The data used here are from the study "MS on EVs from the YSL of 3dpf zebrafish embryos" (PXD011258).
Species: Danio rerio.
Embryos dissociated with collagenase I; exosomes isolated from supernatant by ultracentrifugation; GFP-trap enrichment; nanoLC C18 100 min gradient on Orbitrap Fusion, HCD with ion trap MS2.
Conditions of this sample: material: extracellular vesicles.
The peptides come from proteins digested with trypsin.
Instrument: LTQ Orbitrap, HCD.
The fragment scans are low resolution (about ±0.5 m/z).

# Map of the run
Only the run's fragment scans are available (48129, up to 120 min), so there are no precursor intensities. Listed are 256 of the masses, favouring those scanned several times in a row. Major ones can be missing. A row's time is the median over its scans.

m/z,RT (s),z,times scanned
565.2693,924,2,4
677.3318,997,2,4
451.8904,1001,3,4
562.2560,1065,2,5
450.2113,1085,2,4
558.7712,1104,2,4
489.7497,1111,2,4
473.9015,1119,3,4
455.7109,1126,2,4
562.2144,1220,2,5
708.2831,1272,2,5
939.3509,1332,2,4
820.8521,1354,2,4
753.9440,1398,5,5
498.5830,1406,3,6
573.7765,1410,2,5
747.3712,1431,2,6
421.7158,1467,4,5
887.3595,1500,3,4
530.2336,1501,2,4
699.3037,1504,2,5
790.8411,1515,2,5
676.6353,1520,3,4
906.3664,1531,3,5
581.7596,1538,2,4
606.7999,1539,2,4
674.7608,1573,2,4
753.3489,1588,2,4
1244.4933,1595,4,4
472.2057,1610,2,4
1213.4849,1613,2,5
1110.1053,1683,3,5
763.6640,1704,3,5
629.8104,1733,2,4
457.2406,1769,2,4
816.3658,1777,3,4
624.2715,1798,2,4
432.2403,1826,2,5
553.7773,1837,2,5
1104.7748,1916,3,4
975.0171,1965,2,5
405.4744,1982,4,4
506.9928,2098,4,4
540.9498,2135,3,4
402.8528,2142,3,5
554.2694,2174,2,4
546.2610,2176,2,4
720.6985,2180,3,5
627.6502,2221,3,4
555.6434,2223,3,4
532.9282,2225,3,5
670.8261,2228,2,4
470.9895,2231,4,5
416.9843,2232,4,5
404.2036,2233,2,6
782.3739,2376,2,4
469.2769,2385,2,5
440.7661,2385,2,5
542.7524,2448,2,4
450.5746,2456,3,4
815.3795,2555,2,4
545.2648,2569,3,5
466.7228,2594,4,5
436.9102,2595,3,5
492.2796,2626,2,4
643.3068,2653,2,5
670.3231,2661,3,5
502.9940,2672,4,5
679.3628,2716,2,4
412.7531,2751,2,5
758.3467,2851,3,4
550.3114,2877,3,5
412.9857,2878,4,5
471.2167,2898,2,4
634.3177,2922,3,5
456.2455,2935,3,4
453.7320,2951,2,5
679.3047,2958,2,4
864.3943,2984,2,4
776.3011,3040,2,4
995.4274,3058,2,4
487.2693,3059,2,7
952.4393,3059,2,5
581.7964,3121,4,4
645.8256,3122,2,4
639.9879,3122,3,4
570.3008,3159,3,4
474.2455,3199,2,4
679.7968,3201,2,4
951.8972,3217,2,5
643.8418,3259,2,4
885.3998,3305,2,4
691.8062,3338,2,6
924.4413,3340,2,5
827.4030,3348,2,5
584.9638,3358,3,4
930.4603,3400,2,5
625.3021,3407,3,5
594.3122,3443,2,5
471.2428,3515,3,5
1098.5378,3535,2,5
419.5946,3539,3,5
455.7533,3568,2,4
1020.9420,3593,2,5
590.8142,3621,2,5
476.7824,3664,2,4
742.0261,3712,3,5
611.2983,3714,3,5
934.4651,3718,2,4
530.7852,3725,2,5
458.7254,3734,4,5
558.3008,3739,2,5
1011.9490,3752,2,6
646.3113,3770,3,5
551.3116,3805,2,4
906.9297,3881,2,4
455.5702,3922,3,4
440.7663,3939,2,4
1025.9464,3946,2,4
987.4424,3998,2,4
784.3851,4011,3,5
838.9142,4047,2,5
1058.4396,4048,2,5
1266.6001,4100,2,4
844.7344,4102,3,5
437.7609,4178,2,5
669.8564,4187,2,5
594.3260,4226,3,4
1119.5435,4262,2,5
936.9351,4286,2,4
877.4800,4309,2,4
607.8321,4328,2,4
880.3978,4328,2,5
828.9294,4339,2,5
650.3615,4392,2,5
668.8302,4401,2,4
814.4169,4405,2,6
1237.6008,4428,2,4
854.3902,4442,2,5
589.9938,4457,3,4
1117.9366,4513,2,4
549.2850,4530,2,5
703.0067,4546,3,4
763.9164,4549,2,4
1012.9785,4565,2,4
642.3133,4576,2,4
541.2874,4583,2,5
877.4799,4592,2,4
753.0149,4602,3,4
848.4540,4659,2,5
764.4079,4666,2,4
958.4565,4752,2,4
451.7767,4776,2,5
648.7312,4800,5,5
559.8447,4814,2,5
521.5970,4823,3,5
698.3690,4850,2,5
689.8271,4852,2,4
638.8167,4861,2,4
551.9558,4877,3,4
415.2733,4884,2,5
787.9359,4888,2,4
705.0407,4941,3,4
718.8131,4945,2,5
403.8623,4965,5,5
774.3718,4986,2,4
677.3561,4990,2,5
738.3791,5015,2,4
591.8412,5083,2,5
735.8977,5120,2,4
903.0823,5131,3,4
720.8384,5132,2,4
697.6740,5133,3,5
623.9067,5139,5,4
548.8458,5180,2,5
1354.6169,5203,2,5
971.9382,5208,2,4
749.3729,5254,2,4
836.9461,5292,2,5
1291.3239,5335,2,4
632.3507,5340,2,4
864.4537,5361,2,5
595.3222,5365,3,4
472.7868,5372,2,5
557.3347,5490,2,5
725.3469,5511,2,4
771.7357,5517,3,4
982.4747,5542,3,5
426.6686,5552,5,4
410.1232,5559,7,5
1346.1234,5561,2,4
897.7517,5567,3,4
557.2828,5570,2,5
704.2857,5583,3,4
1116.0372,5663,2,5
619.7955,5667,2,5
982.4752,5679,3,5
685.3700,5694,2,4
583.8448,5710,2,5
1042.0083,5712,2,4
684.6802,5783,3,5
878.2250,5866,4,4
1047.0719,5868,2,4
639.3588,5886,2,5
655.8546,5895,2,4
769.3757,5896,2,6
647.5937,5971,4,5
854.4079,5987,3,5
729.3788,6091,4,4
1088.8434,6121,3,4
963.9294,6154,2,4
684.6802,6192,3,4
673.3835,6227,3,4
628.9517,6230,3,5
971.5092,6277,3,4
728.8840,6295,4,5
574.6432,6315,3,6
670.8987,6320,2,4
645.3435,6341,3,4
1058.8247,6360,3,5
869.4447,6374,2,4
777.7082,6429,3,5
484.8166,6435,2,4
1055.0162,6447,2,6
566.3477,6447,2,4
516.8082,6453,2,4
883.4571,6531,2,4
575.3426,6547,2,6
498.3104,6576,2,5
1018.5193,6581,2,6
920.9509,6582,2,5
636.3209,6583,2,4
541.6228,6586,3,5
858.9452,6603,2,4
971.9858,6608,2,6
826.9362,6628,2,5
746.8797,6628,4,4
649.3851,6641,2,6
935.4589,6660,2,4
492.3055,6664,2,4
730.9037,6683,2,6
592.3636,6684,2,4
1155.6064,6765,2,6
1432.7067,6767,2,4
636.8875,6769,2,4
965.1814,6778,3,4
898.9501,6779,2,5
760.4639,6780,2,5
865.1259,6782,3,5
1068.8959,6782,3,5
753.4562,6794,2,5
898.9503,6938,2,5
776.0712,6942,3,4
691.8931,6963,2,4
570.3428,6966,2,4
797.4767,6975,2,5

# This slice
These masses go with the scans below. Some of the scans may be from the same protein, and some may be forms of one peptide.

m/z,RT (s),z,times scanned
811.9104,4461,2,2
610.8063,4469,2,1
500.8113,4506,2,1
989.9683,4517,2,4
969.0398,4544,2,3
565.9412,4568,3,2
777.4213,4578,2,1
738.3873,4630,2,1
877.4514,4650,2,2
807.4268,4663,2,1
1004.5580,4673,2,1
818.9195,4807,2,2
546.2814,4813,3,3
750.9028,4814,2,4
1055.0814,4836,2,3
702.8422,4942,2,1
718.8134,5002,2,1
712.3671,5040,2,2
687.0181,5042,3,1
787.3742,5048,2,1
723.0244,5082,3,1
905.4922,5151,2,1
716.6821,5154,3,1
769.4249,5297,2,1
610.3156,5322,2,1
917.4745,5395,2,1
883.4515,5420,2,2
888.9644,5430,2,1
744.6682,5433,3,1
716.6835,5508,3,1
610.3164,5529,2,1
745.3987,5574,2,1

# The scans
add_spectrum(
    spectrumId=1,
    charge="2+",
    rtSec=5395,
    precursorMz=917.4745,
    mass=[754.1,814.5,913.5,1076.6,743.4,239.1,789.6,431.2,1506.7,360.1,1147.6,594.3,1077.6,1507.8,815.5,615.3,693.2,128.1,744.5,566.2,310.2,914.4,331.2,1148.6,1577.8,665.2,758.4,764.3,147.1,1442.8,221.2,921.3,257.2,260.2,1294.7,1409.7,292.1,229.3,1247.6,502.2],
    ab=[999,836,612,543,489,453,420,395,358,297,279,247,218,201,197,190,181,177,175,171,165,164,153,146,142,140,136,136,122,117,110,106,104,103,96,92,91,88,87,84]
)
Peak assignments: y1+ 147.1, y2+ 260.2, y3+ 331.2, y6+ 615.3, y8+ 743.4, y9+ 814.5, y10+ 913.5, y11+ 1076.6, y12+ 1147.6, y13+ 1294.7, y14+ 1409.7, y15+ 1506.7, y15++ 754.1, y16+ 1577.8, y16++ 789.6, b2+ 257.2, b7+ 758.4, b8+ 921.3, b2-H2O+ 239.1, b3-H2O+ 310.2, a1+ 128.1, a2+ 229.3, y8+ isotope 744.5, y9+ isotope 815.5, y10+ isotope 914.4, y11+ isotope 1077.6, y15+ isotope 1507.8
Potential peptides:
#1 (ac)-ITAPDM(ox)AYVAGAANVAIK	tentative

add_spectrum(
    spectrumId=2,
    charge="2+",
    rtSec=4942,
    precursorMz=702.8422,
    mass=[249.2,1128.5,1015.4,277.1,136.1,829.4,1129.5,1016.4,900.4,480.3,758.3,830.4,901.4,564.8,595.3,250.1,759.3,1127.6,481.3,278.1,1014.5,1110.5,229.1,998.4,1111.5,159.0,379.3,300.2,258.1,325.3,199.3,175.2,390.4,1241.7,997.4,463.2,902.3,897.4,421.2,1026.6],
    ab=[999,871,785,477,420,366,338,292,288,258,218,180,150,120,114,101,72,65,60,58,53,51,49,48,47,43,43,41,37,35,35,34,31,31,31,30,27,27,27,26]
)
Peak assignments: y1+ 175.2, y3+ 379.3, y4+ 480.3, y5+ 595.3, y6+ 758.3, y7+ 829.4, y8+ 900.4, y9+ 1015.4, y10+ 1128.5, y10++ 564.8, y11+ 1241.7, b2+ 277.1, b3+ 390.4, b9+ 1026.6, y4-NH3+ 463.2, y9-H2O+ 997.4, y10-H2O+ 1110.5, a2+ 249.2, a8+ 897.4, y4+ isotope 481.3, y6+ isotope 759.3, y7+ isotope 830.4, y8+ isotope 901.4, y9+ isotope 1016.4, y10+ isotope 1129.5
Potential peptides:
#1 YILN(deam)AAYDTGFR	fairly confident

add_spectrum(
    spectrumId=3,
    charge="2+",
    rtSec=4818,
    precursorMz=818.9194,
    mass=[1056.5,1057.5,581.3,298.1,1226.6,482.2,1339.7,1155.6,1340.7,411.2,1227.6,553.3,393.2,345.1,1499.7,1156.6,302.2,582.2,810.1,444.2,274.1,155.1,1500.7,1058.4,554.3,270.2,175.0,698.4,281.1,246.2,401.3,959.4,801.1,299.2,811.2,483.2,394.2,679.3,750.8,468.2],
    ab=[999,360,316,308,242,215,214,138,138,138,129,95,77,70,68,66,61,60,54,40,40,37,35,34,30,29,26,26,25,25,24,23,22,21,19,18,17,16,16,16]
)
Peak assignments: y1+ 175.0, y3+ 401.3, y6+ 698.4, y8+ 959.4, y9+ 1056.5, y10+ 1155.6, y11+ 1226.6, y12+ 1339.7, y13+ 1499.7, b2+ 298.1, b3+ 411.2, b4+ 482.2, b5+ 581.3, b2-NH3+ 281.1, b3-H2O+ 393.2, a5+ 553.3, parent-H2O++ 810.1, b4+ isotope 483.2, b5+ isotope 582.2, y9+ isotope 1057.5, y10+ isotope 1156.6, y11+ isotope 1227.6, y12+ isotope 1340.7, y13+ isotope 1500.7
Potential peptides:
#1 HC(cam)IAVPTC(cam)PAELLR	confident

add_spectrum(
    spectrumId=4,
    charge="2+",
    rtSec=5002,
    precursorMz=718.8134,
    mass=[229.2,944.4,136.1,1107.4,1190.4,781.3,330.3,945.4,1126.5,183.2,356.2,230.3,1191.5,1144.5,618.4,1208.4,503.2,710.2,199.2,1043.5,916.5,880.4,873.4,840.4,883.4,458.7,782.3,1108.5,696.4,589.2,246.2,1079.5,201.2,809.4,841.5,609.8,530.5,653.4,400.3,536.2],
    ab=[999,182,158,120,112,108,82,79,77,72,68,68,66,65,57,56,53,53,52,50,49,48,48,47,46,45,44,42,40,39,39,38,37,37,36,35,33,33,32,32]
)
Peak assignments: y2+ 229.2, y3+ 330.3, y9++ 609.8, b3+ 356.2, b4+ 503.2, b5+ 618.4, b6+ 781.3, b7+ 944.4, b8+ 1107.4, b9+ 1208.4, b2-H2O+ 201.2, b9-H2O+ 1190.4, a8+ 1079.5, immonium Y 136.1, b6+ isotope 782.3, b7+ isotope 945.4, b8+ isotope 1108.5
Potential peptides:
#1 AFHM(ox)DYYYTPL	confident

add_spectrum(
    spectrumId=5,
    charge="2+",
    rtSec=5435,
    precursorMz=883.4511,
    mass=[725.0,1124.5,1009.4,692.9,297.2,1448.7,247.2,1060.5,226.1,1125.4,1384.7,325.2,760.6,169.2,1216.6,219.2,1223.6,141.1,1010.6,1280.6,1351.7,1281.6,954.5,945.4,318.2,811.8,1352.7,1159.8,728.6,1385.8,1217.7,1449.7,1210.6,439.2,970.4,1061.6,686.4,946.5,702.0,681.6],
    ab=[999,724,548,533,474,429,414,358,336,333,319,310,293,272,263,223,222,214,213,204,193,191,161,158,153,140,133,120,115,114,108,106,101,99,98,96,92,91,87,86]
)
Peak assignments: y8+ 1009.4, y9+ 1124.5, y10+ 1223.6, y11+ 1280.6, y12+ 1351.7, y13+ 1448.7, y13++ 725.0, y14++ 760.6, b2+ 247.2, b3+ 318.2, a2+ 219.2, y8+ isotope 1010.6, y9+ isotope 1125.4, y11+ isotope 1281.6, y12+ isotope 1352.7, y13+ isotope 1449.7
Potential peptides:
#1 VFAPAGVS(fo)PTVM(ox)NLYR	fairly confident

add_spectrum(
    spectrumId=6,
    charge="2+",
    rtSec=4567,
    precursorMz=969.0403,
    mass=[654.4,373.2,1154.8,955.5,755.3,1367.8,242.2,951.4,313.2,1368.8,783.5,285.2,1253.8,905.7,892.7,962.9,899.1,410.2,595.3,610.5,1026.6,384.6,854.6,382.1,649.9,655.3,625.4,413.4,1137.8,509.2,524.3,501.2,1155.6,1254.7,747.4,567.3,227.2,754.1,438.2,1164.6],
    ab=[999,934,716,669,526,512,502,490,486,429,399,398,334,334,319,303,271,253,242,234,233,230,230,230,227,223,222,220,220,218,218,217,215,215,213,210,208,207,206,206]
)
Peak assignments: y3+ 373.2, y6+ 654.4, y7+ 755.3, y8+ 854.6, y9+ 955.5, y10+ 1026.6, y11+ 1154.8, y12+ 1253.8, y13+ 1367.8, b3+ 242.2, b4+ 313.2, b9+ 783.5, b13-H2O+ 1164.6, a4+ 285.2, y6+ isotope 655.3, y11+ isotope 1155.6, y12+ isotope 1254.7, y13+ isotope 1368.8
Potential peptides:
#1 AVAAASVNVQATVTPALPEK	confident

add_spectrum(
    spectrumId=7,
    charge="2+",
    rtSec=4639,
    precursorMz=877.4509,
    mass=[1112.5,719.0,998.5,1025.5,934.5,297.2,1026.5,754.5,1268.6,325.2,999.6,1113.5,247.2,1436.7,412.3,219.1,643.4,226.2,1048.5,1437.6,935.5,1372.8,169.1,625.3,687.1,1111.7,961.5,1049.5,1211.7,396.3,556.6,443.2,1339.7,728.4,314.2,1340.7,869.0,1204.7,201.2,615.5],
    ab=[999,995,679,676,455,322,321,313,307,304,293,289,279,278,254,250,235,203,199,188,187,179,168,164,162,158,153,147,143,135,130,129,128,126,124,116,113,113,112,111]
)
Relative to scan 5, the neutral mass is about 12.00 Da lighter. Shared peaks include that scan's b2+. Shifted by that mass: scan 5's y9+ to 1112.5, y10+ to 1211.7, y11+ to 1268.6, y12+ to 1339.7, y13+ to 1436.7.
Peak assignments: y5+ 728.4, y8+ 1025.5, y9+ 1112.5, y9++ 556.6, y10+ 1211.7, y11+ 1268.6, y12+ 1339.7, y13+ 1436.7, y13++ 719.0, y14++ 754.5, b2+ 247.2, b7-NH3+ 625.3, a2+ 219.1, a11+ 998.5, y9+ isotope 1113.5, y12+ isotope 1340.7, y13+ isotope 1437.6
Potential peptides:
#1 VFAPAGVSPTVM(diox)NLYR	fairly confident

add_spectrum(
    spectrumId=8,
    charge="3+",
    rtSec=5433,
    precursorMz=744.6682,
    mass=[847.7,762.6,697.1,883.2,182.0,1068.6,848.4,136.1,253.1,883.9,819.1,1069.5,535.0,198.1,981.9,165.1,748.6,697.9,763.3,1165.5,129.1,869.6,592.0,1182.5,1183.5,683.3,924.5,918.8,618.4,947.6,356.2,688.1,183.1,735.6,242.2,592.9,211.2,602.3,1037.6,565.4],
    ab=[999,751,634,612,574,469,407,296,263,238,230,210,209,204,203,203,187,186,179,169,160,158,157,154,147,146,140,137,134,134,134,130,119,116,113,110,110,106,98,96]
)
Peak assignments: y1+ 182.0, y2+ 253.1, b3+ 356.2, b5+ 618.4, b9+ 1182.5, b9++ 592.0, b11++ 697.1, b12++ 762.6, b13++ 819.1, b14++ 847.7, b14+++ 565.4, b15++ 883.2, b16++ 918.8, b6-H2O+ 763.3, b11-H2O++ 688.1, immonium Y 136.1
Potential peptides:
#1 AFHM(ox)DYYHTPLMIGAAGSAY	fairly confident

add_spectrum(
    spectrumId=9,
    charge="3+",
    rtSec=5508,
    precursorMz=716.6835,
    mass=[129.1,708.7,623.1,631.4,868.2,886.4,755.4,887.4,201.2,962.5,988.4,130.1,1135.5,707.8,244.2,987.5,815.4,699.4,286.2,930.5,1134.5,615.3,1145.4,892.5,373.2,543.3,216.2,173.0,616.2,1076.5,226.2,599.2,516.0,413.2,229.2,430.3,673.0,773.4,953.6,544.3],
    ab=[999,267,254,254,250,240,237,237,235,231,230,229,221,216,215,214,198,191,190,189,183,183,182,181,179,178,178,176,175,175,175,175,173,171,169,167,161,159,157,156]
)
Peak assignments: y3+ 413.2, y5+ 615.3, y7+ 815.4, y9+ 987.5, y10+ 1134.5, b2+ 244.2, b4+ 430.3, b5+ 543.3, b7+ 773.4, b2-H2O+ 226.2, b7-H2O+ 755.4, a1+ or y1-H2O+ 129.1, y8+ or b8+ 886.4
Potential peptides:
#1 (cam)-VSADLETIQM(ox)TASLAMHEK	leaning

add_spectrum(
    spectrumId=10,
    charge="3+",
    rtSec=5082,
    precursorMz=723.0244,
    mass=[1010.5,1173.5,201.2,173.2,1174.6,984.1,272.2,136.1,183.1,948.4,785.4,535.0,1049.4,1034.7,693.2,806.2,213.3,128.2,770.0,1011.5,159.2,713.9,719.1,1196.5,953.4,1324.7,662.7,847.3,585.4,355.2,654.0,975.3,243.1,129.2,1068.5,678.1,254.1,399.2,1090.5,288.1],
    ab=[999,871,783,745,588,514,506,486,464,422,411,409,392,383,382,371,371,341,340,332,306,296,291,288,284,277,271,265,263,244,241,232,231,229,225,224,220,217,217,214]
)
Peak assignments: y5+ 585.4, y7+ 785.4, y8+ 948.4, y9+ 1049.4, y10+ 1196.5, y11+ 1324.7, y11++ 662.7, y13++ 770.0, y17++ 984.1, y18++ 1034.7, b2+ 201.2, b3+ 272.2, y11-H2O++ 654.0, b3-H2O+ 254.1, b9-H2O+ 953.4, a2+ 173.2, a10+ 1090.5, y17-NH3++ or y17-H2O++ 975.3, immonium Y 136.1
Potential peptides:
#1 VTADLETIQM(ox)TYSLATHEK	confident

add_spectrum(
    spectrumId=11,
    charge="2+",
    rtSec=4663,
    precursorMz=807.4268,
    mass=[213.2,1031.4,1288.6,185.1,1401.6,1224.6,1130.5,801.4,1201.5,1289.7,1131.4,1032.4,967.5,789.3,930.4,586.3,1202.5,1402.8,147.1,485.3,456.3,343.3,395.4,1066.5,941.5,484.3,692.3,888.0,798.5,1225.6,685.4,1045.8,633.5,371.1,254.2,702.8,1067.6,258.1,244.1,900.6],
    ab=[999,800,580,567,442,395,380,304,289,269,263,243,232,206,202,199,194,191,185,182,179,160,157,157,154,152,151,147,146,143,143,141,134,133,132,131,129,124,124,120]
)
Peak assignments: y1+ 147.1, y4+ 586.3, y6+ 801.4, y7+ 930.4, y8+ 1031.4, y9+ 1130.5, y10+ 1201.5, y11+ 1288.6, y12+ 1401.6, b2+ 213.2, b5+ 484.3, y12-H2O++ 692.3, b4-H2O+ 395.4, a2+ 185.1, a5+ 456.3, parent-H2O++ 798.5, y8+ isotope 1032.4, y9+ isotope 1131.4, y10+ isotope 1202.5, y11+ isotope 1289.7, y12+ isotope 1402.8
Potential peptides:
#1 VLLSAVTENTYLM(diox)K	fairly confident

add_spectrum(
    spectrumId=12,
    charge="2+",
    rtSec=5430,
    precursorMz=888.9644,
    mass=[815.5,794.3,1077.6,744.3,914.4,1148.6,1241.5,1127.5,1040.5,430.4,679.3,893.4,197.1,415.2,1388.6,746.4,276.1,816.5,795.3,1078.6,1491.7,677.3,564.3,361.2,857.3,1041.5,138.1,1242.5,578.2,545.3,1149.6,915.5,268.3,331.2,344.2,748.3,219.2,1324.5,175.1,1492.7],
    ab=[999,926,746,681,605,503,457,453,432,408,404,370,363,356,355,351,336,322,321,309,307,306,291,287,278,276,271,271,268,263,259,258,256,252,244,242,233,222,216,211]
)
Peak assignments: y3+ 331.2, y4+ 430.4, y5+ 545.3, y8+ 744.3, y9+ 815.5, y10+ 914.4, y11+ 1077.6, y12+ 1148.6, y15+ 1491.7, y15++ 746.4, b2-H2O+ 197.1, b3-H2O+ 268.3, y9+ isotope 816.5, y10+ isotope 915.5, y11+ isotope 1078.6, y12+ isotope 1149.6, y15+ isotope 1492.7
Potential peptides:
#1 ITAPDMAYVAGAAN(deam)VAIK	confident

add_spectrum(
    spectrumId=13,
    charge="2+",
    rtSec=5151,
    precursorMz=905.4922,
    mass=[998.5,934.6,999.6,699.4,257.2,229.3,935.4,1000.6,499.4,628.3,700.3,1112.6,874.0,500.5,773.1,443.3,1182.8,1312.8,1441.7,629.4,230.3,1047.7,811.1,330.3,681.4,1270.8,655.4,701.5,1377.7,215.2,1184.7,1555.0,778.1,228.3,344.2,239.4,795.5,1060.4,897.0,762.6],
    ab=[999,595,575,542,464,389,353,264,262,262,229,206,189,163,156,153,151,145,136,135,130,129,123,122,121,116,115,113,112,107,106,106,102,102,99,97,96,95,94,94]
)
Peak assignments: y6+ 655.4, y9+ 998.5, y11+ 1182.8, b2+ 257.2, b4+ 499.4, b5+ 628.3, b6+ 699.4, b6-H2O+ 681.4, a2+ 229.3, b5+ isotope 629.4, b6+ isotope 700.3, y9+ isotope 999.6
Potential peptides:
#1 (ac)-TIIEEAIPM(ox)VTGPKPR	doubtful

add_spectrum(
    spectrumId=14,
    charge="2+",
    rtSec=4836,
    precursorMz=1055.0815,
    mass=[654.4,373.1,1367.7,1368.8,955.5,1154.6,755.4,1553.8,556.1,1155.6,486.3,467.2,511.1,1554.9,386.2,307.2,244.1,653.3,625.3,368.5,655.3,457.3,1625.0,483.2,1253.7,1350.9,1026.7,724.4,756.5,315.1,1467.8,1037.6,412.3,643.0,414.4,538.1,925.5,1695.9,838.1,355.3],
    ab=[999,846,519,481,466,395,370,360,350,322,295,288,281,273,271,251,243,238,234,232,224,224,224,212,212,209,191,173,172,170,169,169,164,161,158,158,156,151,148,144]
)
Compared with scan 6, the neutral mass is about 172.08 Da heavier. The peaks in common include scan 6's y3+, y6+, y7+, y10+, y11+, y12+ and y13+.
Peak assignments: y3+ 373.1, y4+ 486.3, y6+ 654.4, y7+ 755.4, y10+ 1026.7, y11+ 1154.6, y12+ 1253.7, y13+ 1367.7, y15+ 1553.8, y16+ 1625.0, y17+ 1695.9, b3+ 244.1, b7+ 556.1, y3-H2O+ 355.3, b6-H2O+ 467.2, b8-H2O+ 625.3, b9-H2O+ 724.4, a4+ 315.1, a5+ 386.2, a6+ 457.3, y9+ or b11+ 955.5, y6+ isotope 655.3, y7+ isotope 756.5, y11+ isotope 1155.6, y13+ isotope 1368.8, y15+ isotope 1554.9
Potential peptides:
#1 TAAVAAASVNVQATVTPALPEK	confident

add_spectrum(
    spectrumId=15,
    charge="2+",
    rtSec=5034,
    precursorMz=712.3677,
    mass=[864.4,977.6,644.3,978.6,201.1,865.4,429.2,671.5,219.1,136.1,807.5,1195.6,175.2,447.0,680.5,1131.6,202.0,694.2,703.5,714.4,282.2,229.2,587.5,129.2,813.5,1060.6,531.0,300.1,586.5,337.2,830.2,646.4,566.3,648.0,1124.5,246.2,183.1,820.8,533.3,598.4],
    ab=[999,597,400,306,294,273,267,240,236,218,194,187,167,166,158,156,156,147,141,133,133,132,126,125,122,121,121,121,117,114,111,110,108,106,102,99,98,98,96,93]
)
Peak assignments: y1+ 175.2, y2+ 246.2, y5+ 587.5, y6+ 644.3, y7+ 807.5, y8+ 864.4, y9+ 977.6, y10+ 1124.5, y11+ 1195.6, y11++ 598.4, y12++ 648.0, b2+ 229.2, b3+ 300.1, b4+ 447.0, b3-H2O+ 282.2, b4-H2O+ 429.2, a2+ 201.1, parent-H2O++ 703.5, immonium Y 136.1, y8+ isotope 865.4, y9+ isotope 978.6
Potential peptides:
#1 EVAM(ox)LGYGS(fo)LIAR	fairly confident

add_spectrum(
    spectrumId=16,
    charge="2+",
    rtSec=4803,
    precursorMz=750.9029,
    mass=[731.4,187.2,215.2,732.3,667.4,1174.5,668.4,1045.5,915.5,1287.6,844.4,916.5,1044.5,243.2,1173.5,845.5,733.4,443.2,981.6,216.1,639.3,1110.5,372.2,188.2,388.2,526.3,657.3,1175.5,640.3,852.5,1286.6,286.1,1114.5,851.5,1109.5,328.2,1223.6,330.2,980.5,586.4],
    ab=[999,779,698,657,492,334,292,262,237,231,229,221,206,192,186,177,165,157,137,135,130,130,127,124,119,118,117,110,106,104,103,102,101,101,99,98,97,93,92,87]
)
Peak assignments: y4+ 388.2, y7+ 731.4, y8+ 844.4, y9+ 915.5, y10+ 1044.5, y11+ 1173.5, y12+ 1286.6, b2+ 215.2, b3+ 328.2, b5+ 586.4, b6+ 657.3, b6-H2O+ 639.3, a2+ 187.2
Potential peptides:
#1 TIIEEAIPM(ox)VSGPK	fairly confident

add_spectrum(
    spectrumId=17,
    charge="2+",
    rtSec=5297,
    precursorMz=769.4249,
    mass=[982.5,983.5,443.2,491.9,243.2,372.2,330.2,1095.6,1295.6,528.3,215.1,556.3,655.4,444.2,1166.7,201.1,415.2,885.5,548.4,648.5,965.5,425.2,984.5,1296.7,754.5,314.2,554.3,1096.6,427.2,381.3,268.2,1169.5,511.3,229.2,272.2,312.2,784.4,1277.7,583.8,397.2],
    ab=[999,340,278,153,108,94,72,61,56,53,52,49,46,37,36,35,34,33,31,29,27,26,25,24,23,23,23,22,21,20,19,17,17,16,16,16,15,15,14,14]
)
Peak assignments: y2+ 272.2, y5+ 554.3, y6+ 655.4, y7+ 754.5, y8+ 885.5, y9+ 982.5, y9++ 491.9, y10+ 1095.6, y10++ 548.4, y11+ 1166.7, y12+ 1295.6, y12++ 648.5, b2+ 243.2, b3+ 372.2, b4+ 443.2, b5+ 556.3, b7+ 784.4, b9+ 984.5, y9-NH3+ 965.5, y12-H2O+ 1277.7, b4-H2O+ 425.2, a2+ 215.1, a4+ 415.2, a5+ 528.3, b4+ isotope 444.2, y9+ isotope 983.5, y10+ isotope 1096.6, y12+ isotope 1296.7
Potential peptides:
#1 IEEAIPMVTGPKPR	confident

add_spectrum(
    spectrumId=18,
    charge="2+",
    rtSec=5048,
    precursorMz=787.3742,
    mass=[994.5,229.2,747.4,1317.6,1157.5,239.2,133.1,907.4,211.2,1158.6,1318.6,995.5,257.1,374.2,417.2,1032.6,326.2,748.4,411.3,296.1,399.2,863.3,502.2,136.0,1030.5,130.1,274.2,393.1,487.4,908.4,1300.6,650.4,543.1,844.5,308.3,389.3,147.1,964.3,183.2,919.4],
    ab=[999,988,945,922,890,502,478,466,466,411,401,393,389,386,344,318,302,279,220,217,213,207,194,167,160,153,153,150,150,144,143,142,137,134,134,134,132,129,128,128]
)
Peak assignments: y1+ 147.1, y3+ 374.2, y4+ 487.4, y5+ 650.4, y6+ 747.4, y7+ 907.4, y8+ 994.5, y9+ 1157.5, y10+ 1317.6, b2+ 257.1, b3+ 417.2, y1-NH3+ 130.1, b3-H2O+ 399.2, a2+ 229.2, a3+ 389.3, y10-NH3+ or a10+ 1300.6, immonium Y 136.0, y6+ isotope 748.4, y7+ isotope 908.4, y8+ isotope 995.5, y9+ isotope 1158.6, y10+ isotope 1318.6
Potential peptides:
#1 (ac)-TLC(cam)YSC(cam)PYIQVK	leaning

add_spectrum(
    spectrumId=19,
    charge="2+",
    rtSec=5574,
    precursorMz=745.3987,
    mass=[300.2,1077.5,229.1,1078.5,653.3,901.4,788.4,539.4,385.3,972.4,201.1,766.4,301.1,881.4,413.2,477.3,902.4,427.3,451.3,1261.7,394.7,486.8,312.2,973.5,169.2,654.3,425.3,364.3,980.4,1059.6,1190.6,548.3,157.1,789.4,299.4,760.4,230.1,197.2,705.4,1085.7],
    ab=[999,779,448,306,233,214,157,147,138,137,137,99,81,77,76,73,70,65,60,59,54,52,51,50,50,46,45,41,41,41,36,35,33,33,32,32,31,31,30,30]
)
Peak assignments: y4+ 427.3, y6+ 653.3, y7+ 766.4, y8+ 881.4, y9+ 980.4, y10+ 1077.5, y10++ 539.4, y11+ 1190.6, y12+ 1261.7, b2+ 229.1, b3+ 300.2, b4+ 413.2, y10-H2O+ 1059.6, a2+ 201.1, a4+ 385.3, y6+ isotope 654.3, y10+ isotope 1078.5
Potential peptides:
#1 VEALPVDLPEHIAS	confident

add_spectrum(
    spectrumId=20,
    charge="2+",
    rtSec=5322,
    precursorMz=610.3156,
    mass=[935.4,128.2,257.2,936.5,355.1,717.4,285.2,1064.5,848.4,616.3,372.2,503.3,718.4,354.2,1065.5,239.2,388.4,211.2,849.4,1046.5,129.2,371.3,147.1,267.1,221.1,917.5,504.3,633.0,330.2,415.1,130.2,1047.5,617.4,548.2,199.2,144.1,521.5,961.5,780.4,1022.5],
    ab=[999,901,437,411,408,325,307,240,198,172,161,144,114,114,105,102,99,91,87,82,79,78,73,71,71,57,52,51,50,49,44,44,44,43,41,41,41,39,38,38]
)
Peak assignments: y1+ 147.1, y3+ 388.4, y5+ 616.3, y6+ 717.4, y7+ 848.4, y8+ 935.4, y9+ 1064.5, b2+ 285.2, b3+ 372.2, y3-NH3+ 371.3, y8-H2O+ 917.5, y9-H2O+ 1046.5, b2-H2O+ 267.1, b3-H2O+ 354.2, a1+ 128.2, a2+ 257.2, y4+ or b4+ 503.3, y5+ isotope 617.4, y6+ isotope 718.4, y7+ isotope 849.4, y8+ isotope 936.5, y9+ isotope 1065.5
Potential peptides:
#1 (ac)-LESMTLDQLK	leaning

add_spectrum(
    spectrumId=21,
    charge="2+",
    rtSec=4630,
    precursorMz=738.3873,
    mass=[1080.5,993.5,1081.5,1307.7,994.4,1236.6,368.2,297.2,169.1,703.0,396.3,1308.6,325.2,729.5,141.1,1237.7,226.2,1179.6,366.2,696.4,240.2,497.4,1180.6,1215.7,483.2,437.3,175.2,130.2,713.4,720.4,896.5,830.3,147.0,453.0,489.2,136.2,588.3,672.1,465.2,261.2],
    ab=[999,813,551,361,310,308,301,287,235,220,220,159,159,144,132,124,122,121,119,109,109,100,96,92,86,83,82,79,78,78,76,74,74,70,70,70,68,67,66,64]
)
Peak assignments: y1+ 175.2, y5+ 696.4, y7+ 896.5, y8+ 993.5, y8++ 497.4, y9+ 1080.5, y10+ 1179.6, y11+ 1236.6, y12+ 1307.7, y13++ 703.0, b2+ 169.1, b3+ 240.2, b4+ 297.2, b5+ 396.3, b6+ 483.2, b6-H2O+ 465.2, a2+ 141.1, a5+ 368.2, parent-H2O++ 729.5, immonium Y 136.2, y8+ isotope 994.4, y9+ isotope 1081.5, y10+ isotope 1180.6, y11+ isotope 1237.7, y12+ isotope 1308.6
Potential peptides:
#1 APAGVSPTVMNLYR	confident

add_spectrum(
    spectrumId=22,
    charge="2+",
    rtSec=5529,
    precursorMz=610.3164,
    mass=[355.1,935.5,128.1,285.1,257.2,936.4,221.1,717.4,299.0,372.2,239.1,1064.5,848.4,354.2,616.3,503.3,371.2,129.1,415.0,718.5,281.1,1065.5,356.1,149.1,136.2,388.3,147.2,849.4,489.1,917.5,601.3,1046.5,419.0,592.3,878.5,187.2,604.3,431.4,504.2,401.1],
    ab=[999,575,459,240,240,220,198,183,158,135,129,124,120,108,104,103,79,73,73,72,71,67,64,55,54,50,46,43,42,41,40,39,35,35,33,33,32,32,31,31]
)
Peak assignments: y1+ 147.2, y3+ 388.3, y5+ 616.3, y7+ 848.4, y8+ 935.5, y9+ 1064.5, b2+ 285.1, b3+ 372.2, b5+ 604.3, y3-NH3+ 371.2, y8-H2O+ 917.5, y9-H2O+ 1046.5, b3-H2O+ 354.2, a1+ 128.1, a2+ 257.2, y4+ or b4+ 503.3, y6+ or b6+ 717.4, parent-H2O++ 601.3, y7+ isotope 849.4, y8+ isotope 936.4, y9+ isotope 1065.5
Potential peptides:
#1 (ac)-LESMTLDQLK	leaning

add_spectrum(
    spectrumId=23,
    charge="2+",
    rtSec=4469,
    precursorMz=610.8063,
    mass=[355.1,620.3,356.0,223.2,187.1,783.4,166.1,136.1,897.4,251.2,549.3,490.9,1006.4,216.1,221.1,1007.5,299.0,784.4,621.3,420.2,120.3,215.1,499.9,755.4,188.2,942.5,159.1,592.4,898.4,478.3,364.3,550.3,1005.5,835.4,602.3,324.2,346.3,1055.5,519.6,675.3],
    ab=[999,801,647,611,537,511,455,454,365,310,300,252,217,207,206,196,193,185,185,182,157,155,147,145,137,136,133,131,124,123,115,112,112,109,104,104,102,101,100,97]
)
Peak assignments: y1+ 166.1, y3+ 324.2, b2+ 251.2, b3+ 364.3, b4+ 478.3, b5+ 549.3, b6+ 620.3, b7+ 783.4, b8+ 897.4, b9++ 499.9, b10+ 1055.5, y4-H2O+ 420.2, b3-H2O+ 346.3, a7+ 755.4, a2+ or y2+ 223.2, immonium Y 136.1, b5+ isotope 550.3, b6+ isotope 621.3, b7+ isotope 784.4, b8+ isotope 898.4
Potential peptides:
#1 HILNAAYNTGF	confident

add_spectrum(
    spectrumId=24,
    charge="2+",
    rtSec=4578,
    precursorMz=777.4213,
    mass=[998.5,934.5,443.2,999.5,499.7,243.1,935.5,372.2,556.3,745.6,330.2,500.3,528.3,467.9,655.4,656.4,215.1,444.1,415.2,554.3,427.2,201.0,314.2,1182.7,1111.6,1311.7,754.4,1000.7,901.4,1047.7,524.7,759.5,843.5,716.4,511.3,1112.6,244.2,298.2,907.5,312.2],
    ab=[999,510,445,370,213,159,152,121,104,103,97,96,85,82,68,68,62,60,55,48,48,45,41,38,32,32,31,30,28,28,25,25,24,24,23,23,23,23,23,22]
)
Compared with scan 17, the neutral mass is about 15.99 Da heavier. Recurring here: that scan's b2+, b3+, b4+, b5+, y5+, y6+ and y7+. Moved by the same mass, divided by the ion's charge: scan 17's y8+ to 901.4, y9+ to 998.5, y9++ to 499.7, y10+ to 1111.6, y11+ to 1182.7.
Peak assignments: y5+ 554.3, y6+ 655.4, y7+ 754.4, y8+ 901.4, y9+ 998.5, y9++ 499.7, y10+ 1111.6, y11+ 1182.7, y12+ 1311.7, b2+ 243.1, b3+ 372.2, b4+ 443.2, b5+ 556.3, a2+ 215.1, a4+ 415.2, a5+ 528.3, b4+ isotope 444.1, y9+ isotope 999.5, y10+ isotope 1112.6
Potential peptides:
#1 IEEAIPM(ox)VTGPKPR	confident

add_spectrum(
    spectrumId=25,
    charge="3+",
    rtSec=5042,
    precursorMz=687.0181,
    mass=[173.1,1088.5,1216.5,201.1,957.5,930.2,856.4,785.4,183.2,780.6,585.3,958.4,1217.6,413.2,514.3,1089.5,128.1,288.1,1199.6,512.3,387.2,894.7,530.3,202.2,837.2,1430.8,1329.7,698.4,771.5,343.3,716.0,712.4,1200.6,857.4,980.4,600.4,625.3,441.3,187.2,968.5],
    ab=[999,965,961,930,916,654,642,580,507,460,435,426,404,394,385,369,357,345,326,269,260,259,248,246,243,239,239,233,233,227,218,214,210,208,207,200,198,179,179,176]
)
Peak assignments: y3+ 413.2, y4+ 514.3, y5+ 585.3, y6+ 698.4, y7+ 785.4, y8+ 856.4, y9+ 957.5, y10+ 1088.5, y11+ 1216.5, y12+ 1329.7, y13+ 1430.8, y13++ 716.0, y14++ 780.6, y15++ 837.2, y16++ 894.7, y17++ 930.2, y18++ 980.4, b2+ 201.1, b4+ 387.2, y14-H2O++ 771.5, b2-H2O+ 183.2, b7-H2O+ 712.4, a2+ 173.1, y8+ isotope 857.4, y9+ isotope 958.4, y10+ isotope 1089.5, y11+ isotope 1217.6
Potential peptides:
#1 VTADIETIQMTASLATHEK	confident

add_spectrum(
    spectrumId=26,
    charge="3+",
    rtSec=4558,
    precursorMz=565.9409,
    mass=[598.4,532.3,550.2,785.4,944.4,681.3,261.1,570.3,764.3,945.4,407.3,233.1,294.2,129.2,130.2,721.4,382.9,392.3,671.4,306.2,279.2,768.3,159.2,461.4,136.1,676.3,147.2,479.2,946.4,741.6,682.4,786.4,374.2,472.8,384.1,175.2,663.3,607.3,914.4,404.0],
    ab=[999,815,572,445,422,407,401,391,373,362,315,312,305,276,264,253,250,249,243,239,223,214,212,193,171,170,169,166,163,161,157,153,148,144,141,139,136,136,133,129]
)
Peak assignments: y1+ 147.2, y2+ 294.2, y3+ 407.3, y4+ 570.3, y5+ 671.4, y6+ 785.4, y7+ 914.4, b2+ 279.2, b3+ 392.3, b4+ 479.2, b5+ 550.2, b6+ 681.3, y1-H2O+ 129.2, b2-H2O+ 261.1, b3-H2O+ 374.2, b5-H2O+ 532.3, b6-H2O+ 663.3, b7-H2O++ 382.9, immonium Y 136.1, b6+ isotope 682.4, y6+ isotope 786.4
Potential peptides:
#1 (ac)-VHLSAMTENTYLM(ox)K	fairly confident

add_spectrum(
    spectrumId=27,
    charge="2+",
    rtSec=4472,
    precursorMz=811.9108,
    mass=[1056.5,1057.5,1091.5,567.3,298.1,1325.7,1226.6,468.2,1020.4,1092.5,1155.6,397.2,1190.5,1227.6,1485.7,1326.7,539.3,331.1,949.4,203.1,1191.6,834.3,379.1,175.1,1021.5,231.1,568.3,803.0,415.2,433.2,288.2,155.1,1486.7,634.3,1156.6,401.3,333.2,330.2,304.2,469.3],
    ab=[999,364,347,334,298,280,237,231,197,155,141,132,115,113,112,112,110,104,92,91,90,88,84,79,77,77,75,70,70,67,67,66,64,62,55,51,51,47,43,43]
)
Peak assignments: y1+ 175.1, y2+ 288.2, y3+ 401.3, y9+ 1056.5, y10+ 1155.6, y11+ 1226.6, y12+ 1325.7, y13+ 1485.7, b2+ 298.1, b3+ 397.2, b4+ 468.2, b5+ 567.3, b3-H2O+ 379.1, a5+ 539.3, parent-H2O++ 803.0, b4+ isotope 469.3, b5+ isotope 568.3, y9+ isotope 1057.5, y10+ isotope 1156.6, y11+ isotope 1227.6, y12+ isotope 1326.7, y13+ isotope 1486.7
Potential peptides:
#1 HC(cam)VAVPTC(cam)PAELLR	confident

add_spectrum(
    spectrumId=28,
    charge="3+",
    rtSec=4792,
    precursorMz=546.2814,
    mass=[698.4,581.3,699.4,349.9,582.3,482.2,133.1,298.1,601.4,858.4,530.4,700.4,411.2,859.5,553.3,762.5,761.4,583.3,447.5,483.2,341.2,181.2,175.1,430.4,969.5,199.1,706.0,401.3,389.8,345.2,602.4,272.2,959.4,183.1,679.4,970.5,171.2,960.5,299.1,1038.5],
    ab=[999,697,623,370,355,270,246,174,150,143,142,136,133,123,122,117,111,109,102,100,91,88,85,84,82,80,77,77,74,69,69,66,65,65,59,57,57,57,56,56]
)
The same neutral mass as scan 3, in a different charge state and at about the same time. Shared peaks include scan 3's b2+, b3+, b4+, b5+, y1+, y3+, y6+ and y8+.
Peak assignments: y1+ 175.1, y3+ 401.3, y4+ 530.4, y5+ 601.4, y6+ 698.4, y6++ 349.9, y7+ 858.4, y8+ 959.4, b2+ 298.1, b3+ 411.2, b4+ 482.2, b5+ 581.3, y9-H2O+ 1038.5, b7-H2O+ 761.4, a5+ 553.3, b4+ isotope 483.2, b5+ isotope 582.3, y5+ isotope 602.4
Potential peptides:
#1 HC(cam)IAVPTC(cam)PAELLR	confident

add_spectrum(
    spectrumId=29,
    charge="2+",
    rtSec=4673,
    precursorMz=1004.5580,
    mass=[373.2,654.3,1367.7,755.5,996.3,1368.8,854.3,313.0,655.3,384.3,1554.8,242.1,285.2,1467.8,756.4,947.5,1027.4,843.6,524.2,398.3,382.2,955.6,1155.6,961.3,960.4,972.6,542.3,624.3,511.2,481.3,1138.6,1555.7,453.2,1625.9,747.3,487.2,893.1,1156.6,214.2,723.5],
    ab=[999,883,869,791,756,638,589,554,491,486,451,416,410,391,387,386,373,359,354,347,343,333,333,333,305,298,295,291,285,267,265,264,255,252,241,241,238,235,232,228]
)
Against scan 6, this peptide measures about 71.04 Da heavier. The peaks in common include that scan's y3+, y6+, y9+ and y13+. Shifted by that mass: that scan's b3+ to 313.0 (b4+ here), b4+ to 384.3 (b5+ here).
Peak assignments: y3+ 373.2, y6+ 654.3, y9+ 955.6, y13+ 1367.7, b3+ 242.1, b4+ 313.0, b5+ 384.3, b7+ 542.3, b7-H2O+ 524.2, b8-NH3+ 624.3, a3+ 214.2, a4+ 285.2, y7+ or b9+ 755.5, y8+ or b10+ 854.3, y6+ isotope 655.3, y13+ isotope 1368.8
Potential peptides:
#1 AAVAAASVNVQATVTPALPEK	confident

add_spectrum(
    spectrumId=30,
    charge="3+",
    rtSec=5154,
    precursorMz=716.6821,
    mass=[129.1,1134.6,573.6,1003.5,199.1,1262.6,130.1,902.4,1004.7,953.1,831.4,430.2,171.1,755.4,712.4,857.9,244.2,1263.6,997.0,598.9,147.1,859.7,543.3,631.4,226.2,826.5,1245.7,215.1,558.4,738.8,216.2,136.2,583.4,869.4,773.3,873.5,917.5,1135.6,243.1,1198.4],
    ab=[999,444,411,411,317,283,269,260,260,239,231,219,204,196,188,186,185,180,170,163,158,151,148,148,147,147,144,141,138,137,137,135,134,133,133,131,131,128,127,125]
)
Peak assignments: y1+ 147.1, y5+ 631.4, y7+ 831.4, y8+ 902.4, y9+ 1003.5, y10+ 1134.6, y11+ 1262.6, y13++ 738.8, y16++ 917.5, y17++ 953.1, b2+ 244.2, b4+ 430.2, b5+ 543.3, b7+ 773.3, b10++ 573.6, b2-H2O+ 226.2, b7-H2O+ 755.4, a1+ or y1-H2O+ 129.1, b16-H2O++ or y15++ 859.7, y9+ isotope 1004.7, y10+ isotope 1135.6, y11+ isotope 1263.6
Potential peptides:
#1 (cam)-VSADLETIQMTASLAM(ox)HEK	leaning

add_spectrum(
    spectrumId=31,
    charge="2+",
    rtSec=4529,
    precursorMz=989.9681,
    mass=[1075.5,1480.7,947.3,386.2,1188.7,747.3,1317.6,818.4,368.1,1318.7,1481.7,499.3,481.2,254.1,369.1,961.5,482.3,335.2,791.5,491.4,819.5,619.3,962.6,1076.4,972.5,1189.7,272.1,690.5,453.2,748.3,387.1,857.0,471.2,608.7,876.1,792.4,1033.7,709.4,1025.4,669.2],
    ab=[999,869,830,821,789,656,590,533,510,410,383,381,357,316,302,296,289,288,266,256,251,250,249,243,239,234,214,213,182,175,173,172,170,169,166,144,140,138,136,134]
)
Peak assignments: y2+ 335.2, y4+ 491.4, y5+ 619.3, y6+ 690.5, y7+ 747.3, y8+ 818.4, y9+ 947.3, y10+ 1075.5, y11+ 1188.7, y12+ 1317.6, y13+ 1480.7, b2+ 272.1, b3+ 386.2, b4+ 499.3, b6+ 791.5, b2-H2O+ 254.1, b3-H2O+ 368.1, b4-H2O+ 481.2, a4+ 471.2, b3+ isotope 387.1, y7+ isotope 748.3, b6+ isotope 792.4, y8+ isotope 819.5, y10+ isotope 1076.4, y11+ isotope 1189.7, y12+ isotope 1318.7, y13+ isotope 1481.7
Potential peptides:
#1 (ac)-TQNIYELQEAGAQGVC(cam)R	leaning

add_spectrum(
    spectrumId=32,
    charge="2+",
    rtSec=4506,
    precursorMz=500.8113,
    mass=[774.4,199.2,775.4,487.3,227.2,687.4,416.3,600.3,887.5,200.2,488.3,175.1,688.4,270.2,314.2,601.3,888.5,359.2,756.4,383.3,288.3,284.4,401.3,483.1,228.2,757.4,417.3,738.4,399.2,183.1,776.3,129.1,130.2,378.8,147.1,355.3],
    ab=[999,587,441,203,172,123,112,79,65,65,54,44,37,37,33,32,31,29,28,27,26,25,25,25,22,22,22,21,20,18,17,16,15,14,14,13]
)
Peak assignments: y1+ 175.1, y2+ 288.3, y3+ 359.2, y4+ 416.3, y5+ 487.3, y6+ 600.3, y7+ 687.4, y8+ 774.4, y9+ 887.5, b2+ 227.2, b3+ 314.2, b4+ 401.3, y2-H2O+ 270.2, y4-NH3+ 399.2, y8-H2O+ 756.4, b4-H2O+ 383.3, a2+ 199.2, y4+ isotope 417.3, y5+ isotope 488.3, y6+ isotope 601.3, y7+ isotope 688.4, y8+ isotope 775.4, y9+ isotope 888.5
Potential peptides:
#1 LISSLAGALR	confident

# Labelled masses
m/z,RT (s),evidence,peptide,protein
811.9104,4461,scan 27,HC(cam)VAVPTC(cam)PAELLR,a variant or close relative of vtg1
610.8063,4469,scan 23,HILNAAYNTGF,a variant or close relative of vtg1
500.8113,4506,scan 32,LISSLAGALR,a variant or close relative of vtg1
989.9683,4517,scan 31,(ac)-TQNIYELQEAGAQGVC(cam)R (uncertain),"a variant or close relative of vtg1, if the peptide is right"
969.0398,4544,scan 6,AVAAASVNVQATVTPALPEK,a variant or close relative of vtg1
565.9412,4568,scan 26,(ac)-VHLSAMTENTYLM(ox)K,a variant or close relative of vtg1
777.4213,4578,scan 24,IEEAIPM(ox)VTGPKPR,a variant or close relative of vtg1
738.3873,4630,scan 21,APAGVSPTVMNLYR,a variant or close relative of vtg1
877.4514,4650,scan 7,VFAPAGVSPTVM(diox)NLYR,a variant or close relative of vtg1
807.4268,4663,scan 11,VLLSAVTENTYLM(diox)K,a variant or close relative of vtg1
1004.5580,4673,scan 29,AAVAAASVNVQATVTPALPEK,a variant or close relative of vtg1
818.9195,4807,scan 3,HC(cam)IAVPTC(cam)PAELLR,a variant or close relative of vtg1
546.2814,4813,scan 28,HC(cam)IAVPTC(cam)PAELLR,a variant or close relative of vtg1
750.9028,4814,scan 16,TIIEEAIPM(ox)VSGPK,a variant or close relative of vtg1
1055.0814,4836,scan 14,TAAVAAASVNVQATVTPALPEK,a variant or close relative of vtg1
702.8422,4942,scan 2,YILN(deam)AAYDTGFR,a variant or close relative of vtg1
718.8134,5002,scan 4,AFHM(ox)DYYYTPL,a variant or close relative of vtg1
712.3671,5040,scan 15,EVAM(ox)LGYGS(fo)LIAR,a variant or close relative of vtg1
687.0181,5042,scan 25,VTADIETIQMTASLATHEK,a variant or close relative of vtg1
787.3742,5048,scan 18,(ac)-TLC(cam)YSC(cam)PYIQVK (uncertain),"a variant or close relative of vtg1, if the peptide is right"
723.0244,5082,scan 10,VTADLETIQM(ox)TYSLATHEK,a variant or close relative of vtg1
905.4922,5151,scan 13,(ac)-TIIEEAIPM(ox)VTGPKPR (only a guess),"a variant or close relative of vtg1, if the peptide is right"
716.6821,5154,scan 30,(cam)-VSADLETIQMTASLAM(ox)HEK (uncertain),"a variant or close relative of vtg1, if the peptide is right"
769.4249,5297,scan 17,IEEAIPMVTGPKPR,a variant or close relative of vtg1
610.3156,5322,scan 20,(ac)-LESMTLDQLK (uncertain),"a variant or close relative of vtg1, if the peptide is right"
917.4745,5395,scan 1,(ac)-ITAPDM(ox)AYVAGAANVAIK (only a guess),"a variant or close relative of vtg1, if the peptide is right"
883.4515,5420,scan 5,VFAPAGVS(fo)PTVM(ox)NLYR,a variant or close relative of vtg1
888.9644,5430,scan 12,ITAPDMAYVAGAAN(deam)VAIK,a variant or close relative of vtg1
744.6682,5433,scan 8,AFHM(ox)DYYHTPLMIGAAGSAY,a variant or close relative of vtg1
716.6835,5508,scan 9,(cam)-VSADLETIQM(ox)TASLAMHEK (uncertain),"a variant or close relative of vtg1, if the peptide is right"
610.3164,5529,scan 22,(ac)-LESMTLDQLK (uncertain),"a variant or close relative of vtg1, if the peptide is right"
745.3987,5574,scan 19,VEALPVDLPEHIAS,a variant or close relative of vtg1

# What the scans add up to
- Scans 2, 3, 4, 5, 6, 7, 8, 10, 11, 12, 14, 15, 16, 17, 19, 21, 23, 24, 25, 26, 27, 28, 29 and 32: 21 peptides of Vitellogenin 1 (vtg1, Q1LWN2) or of its close relatives. Scans 1, 9, 13, 18, 20, 22, 30 and 31 may belong here too.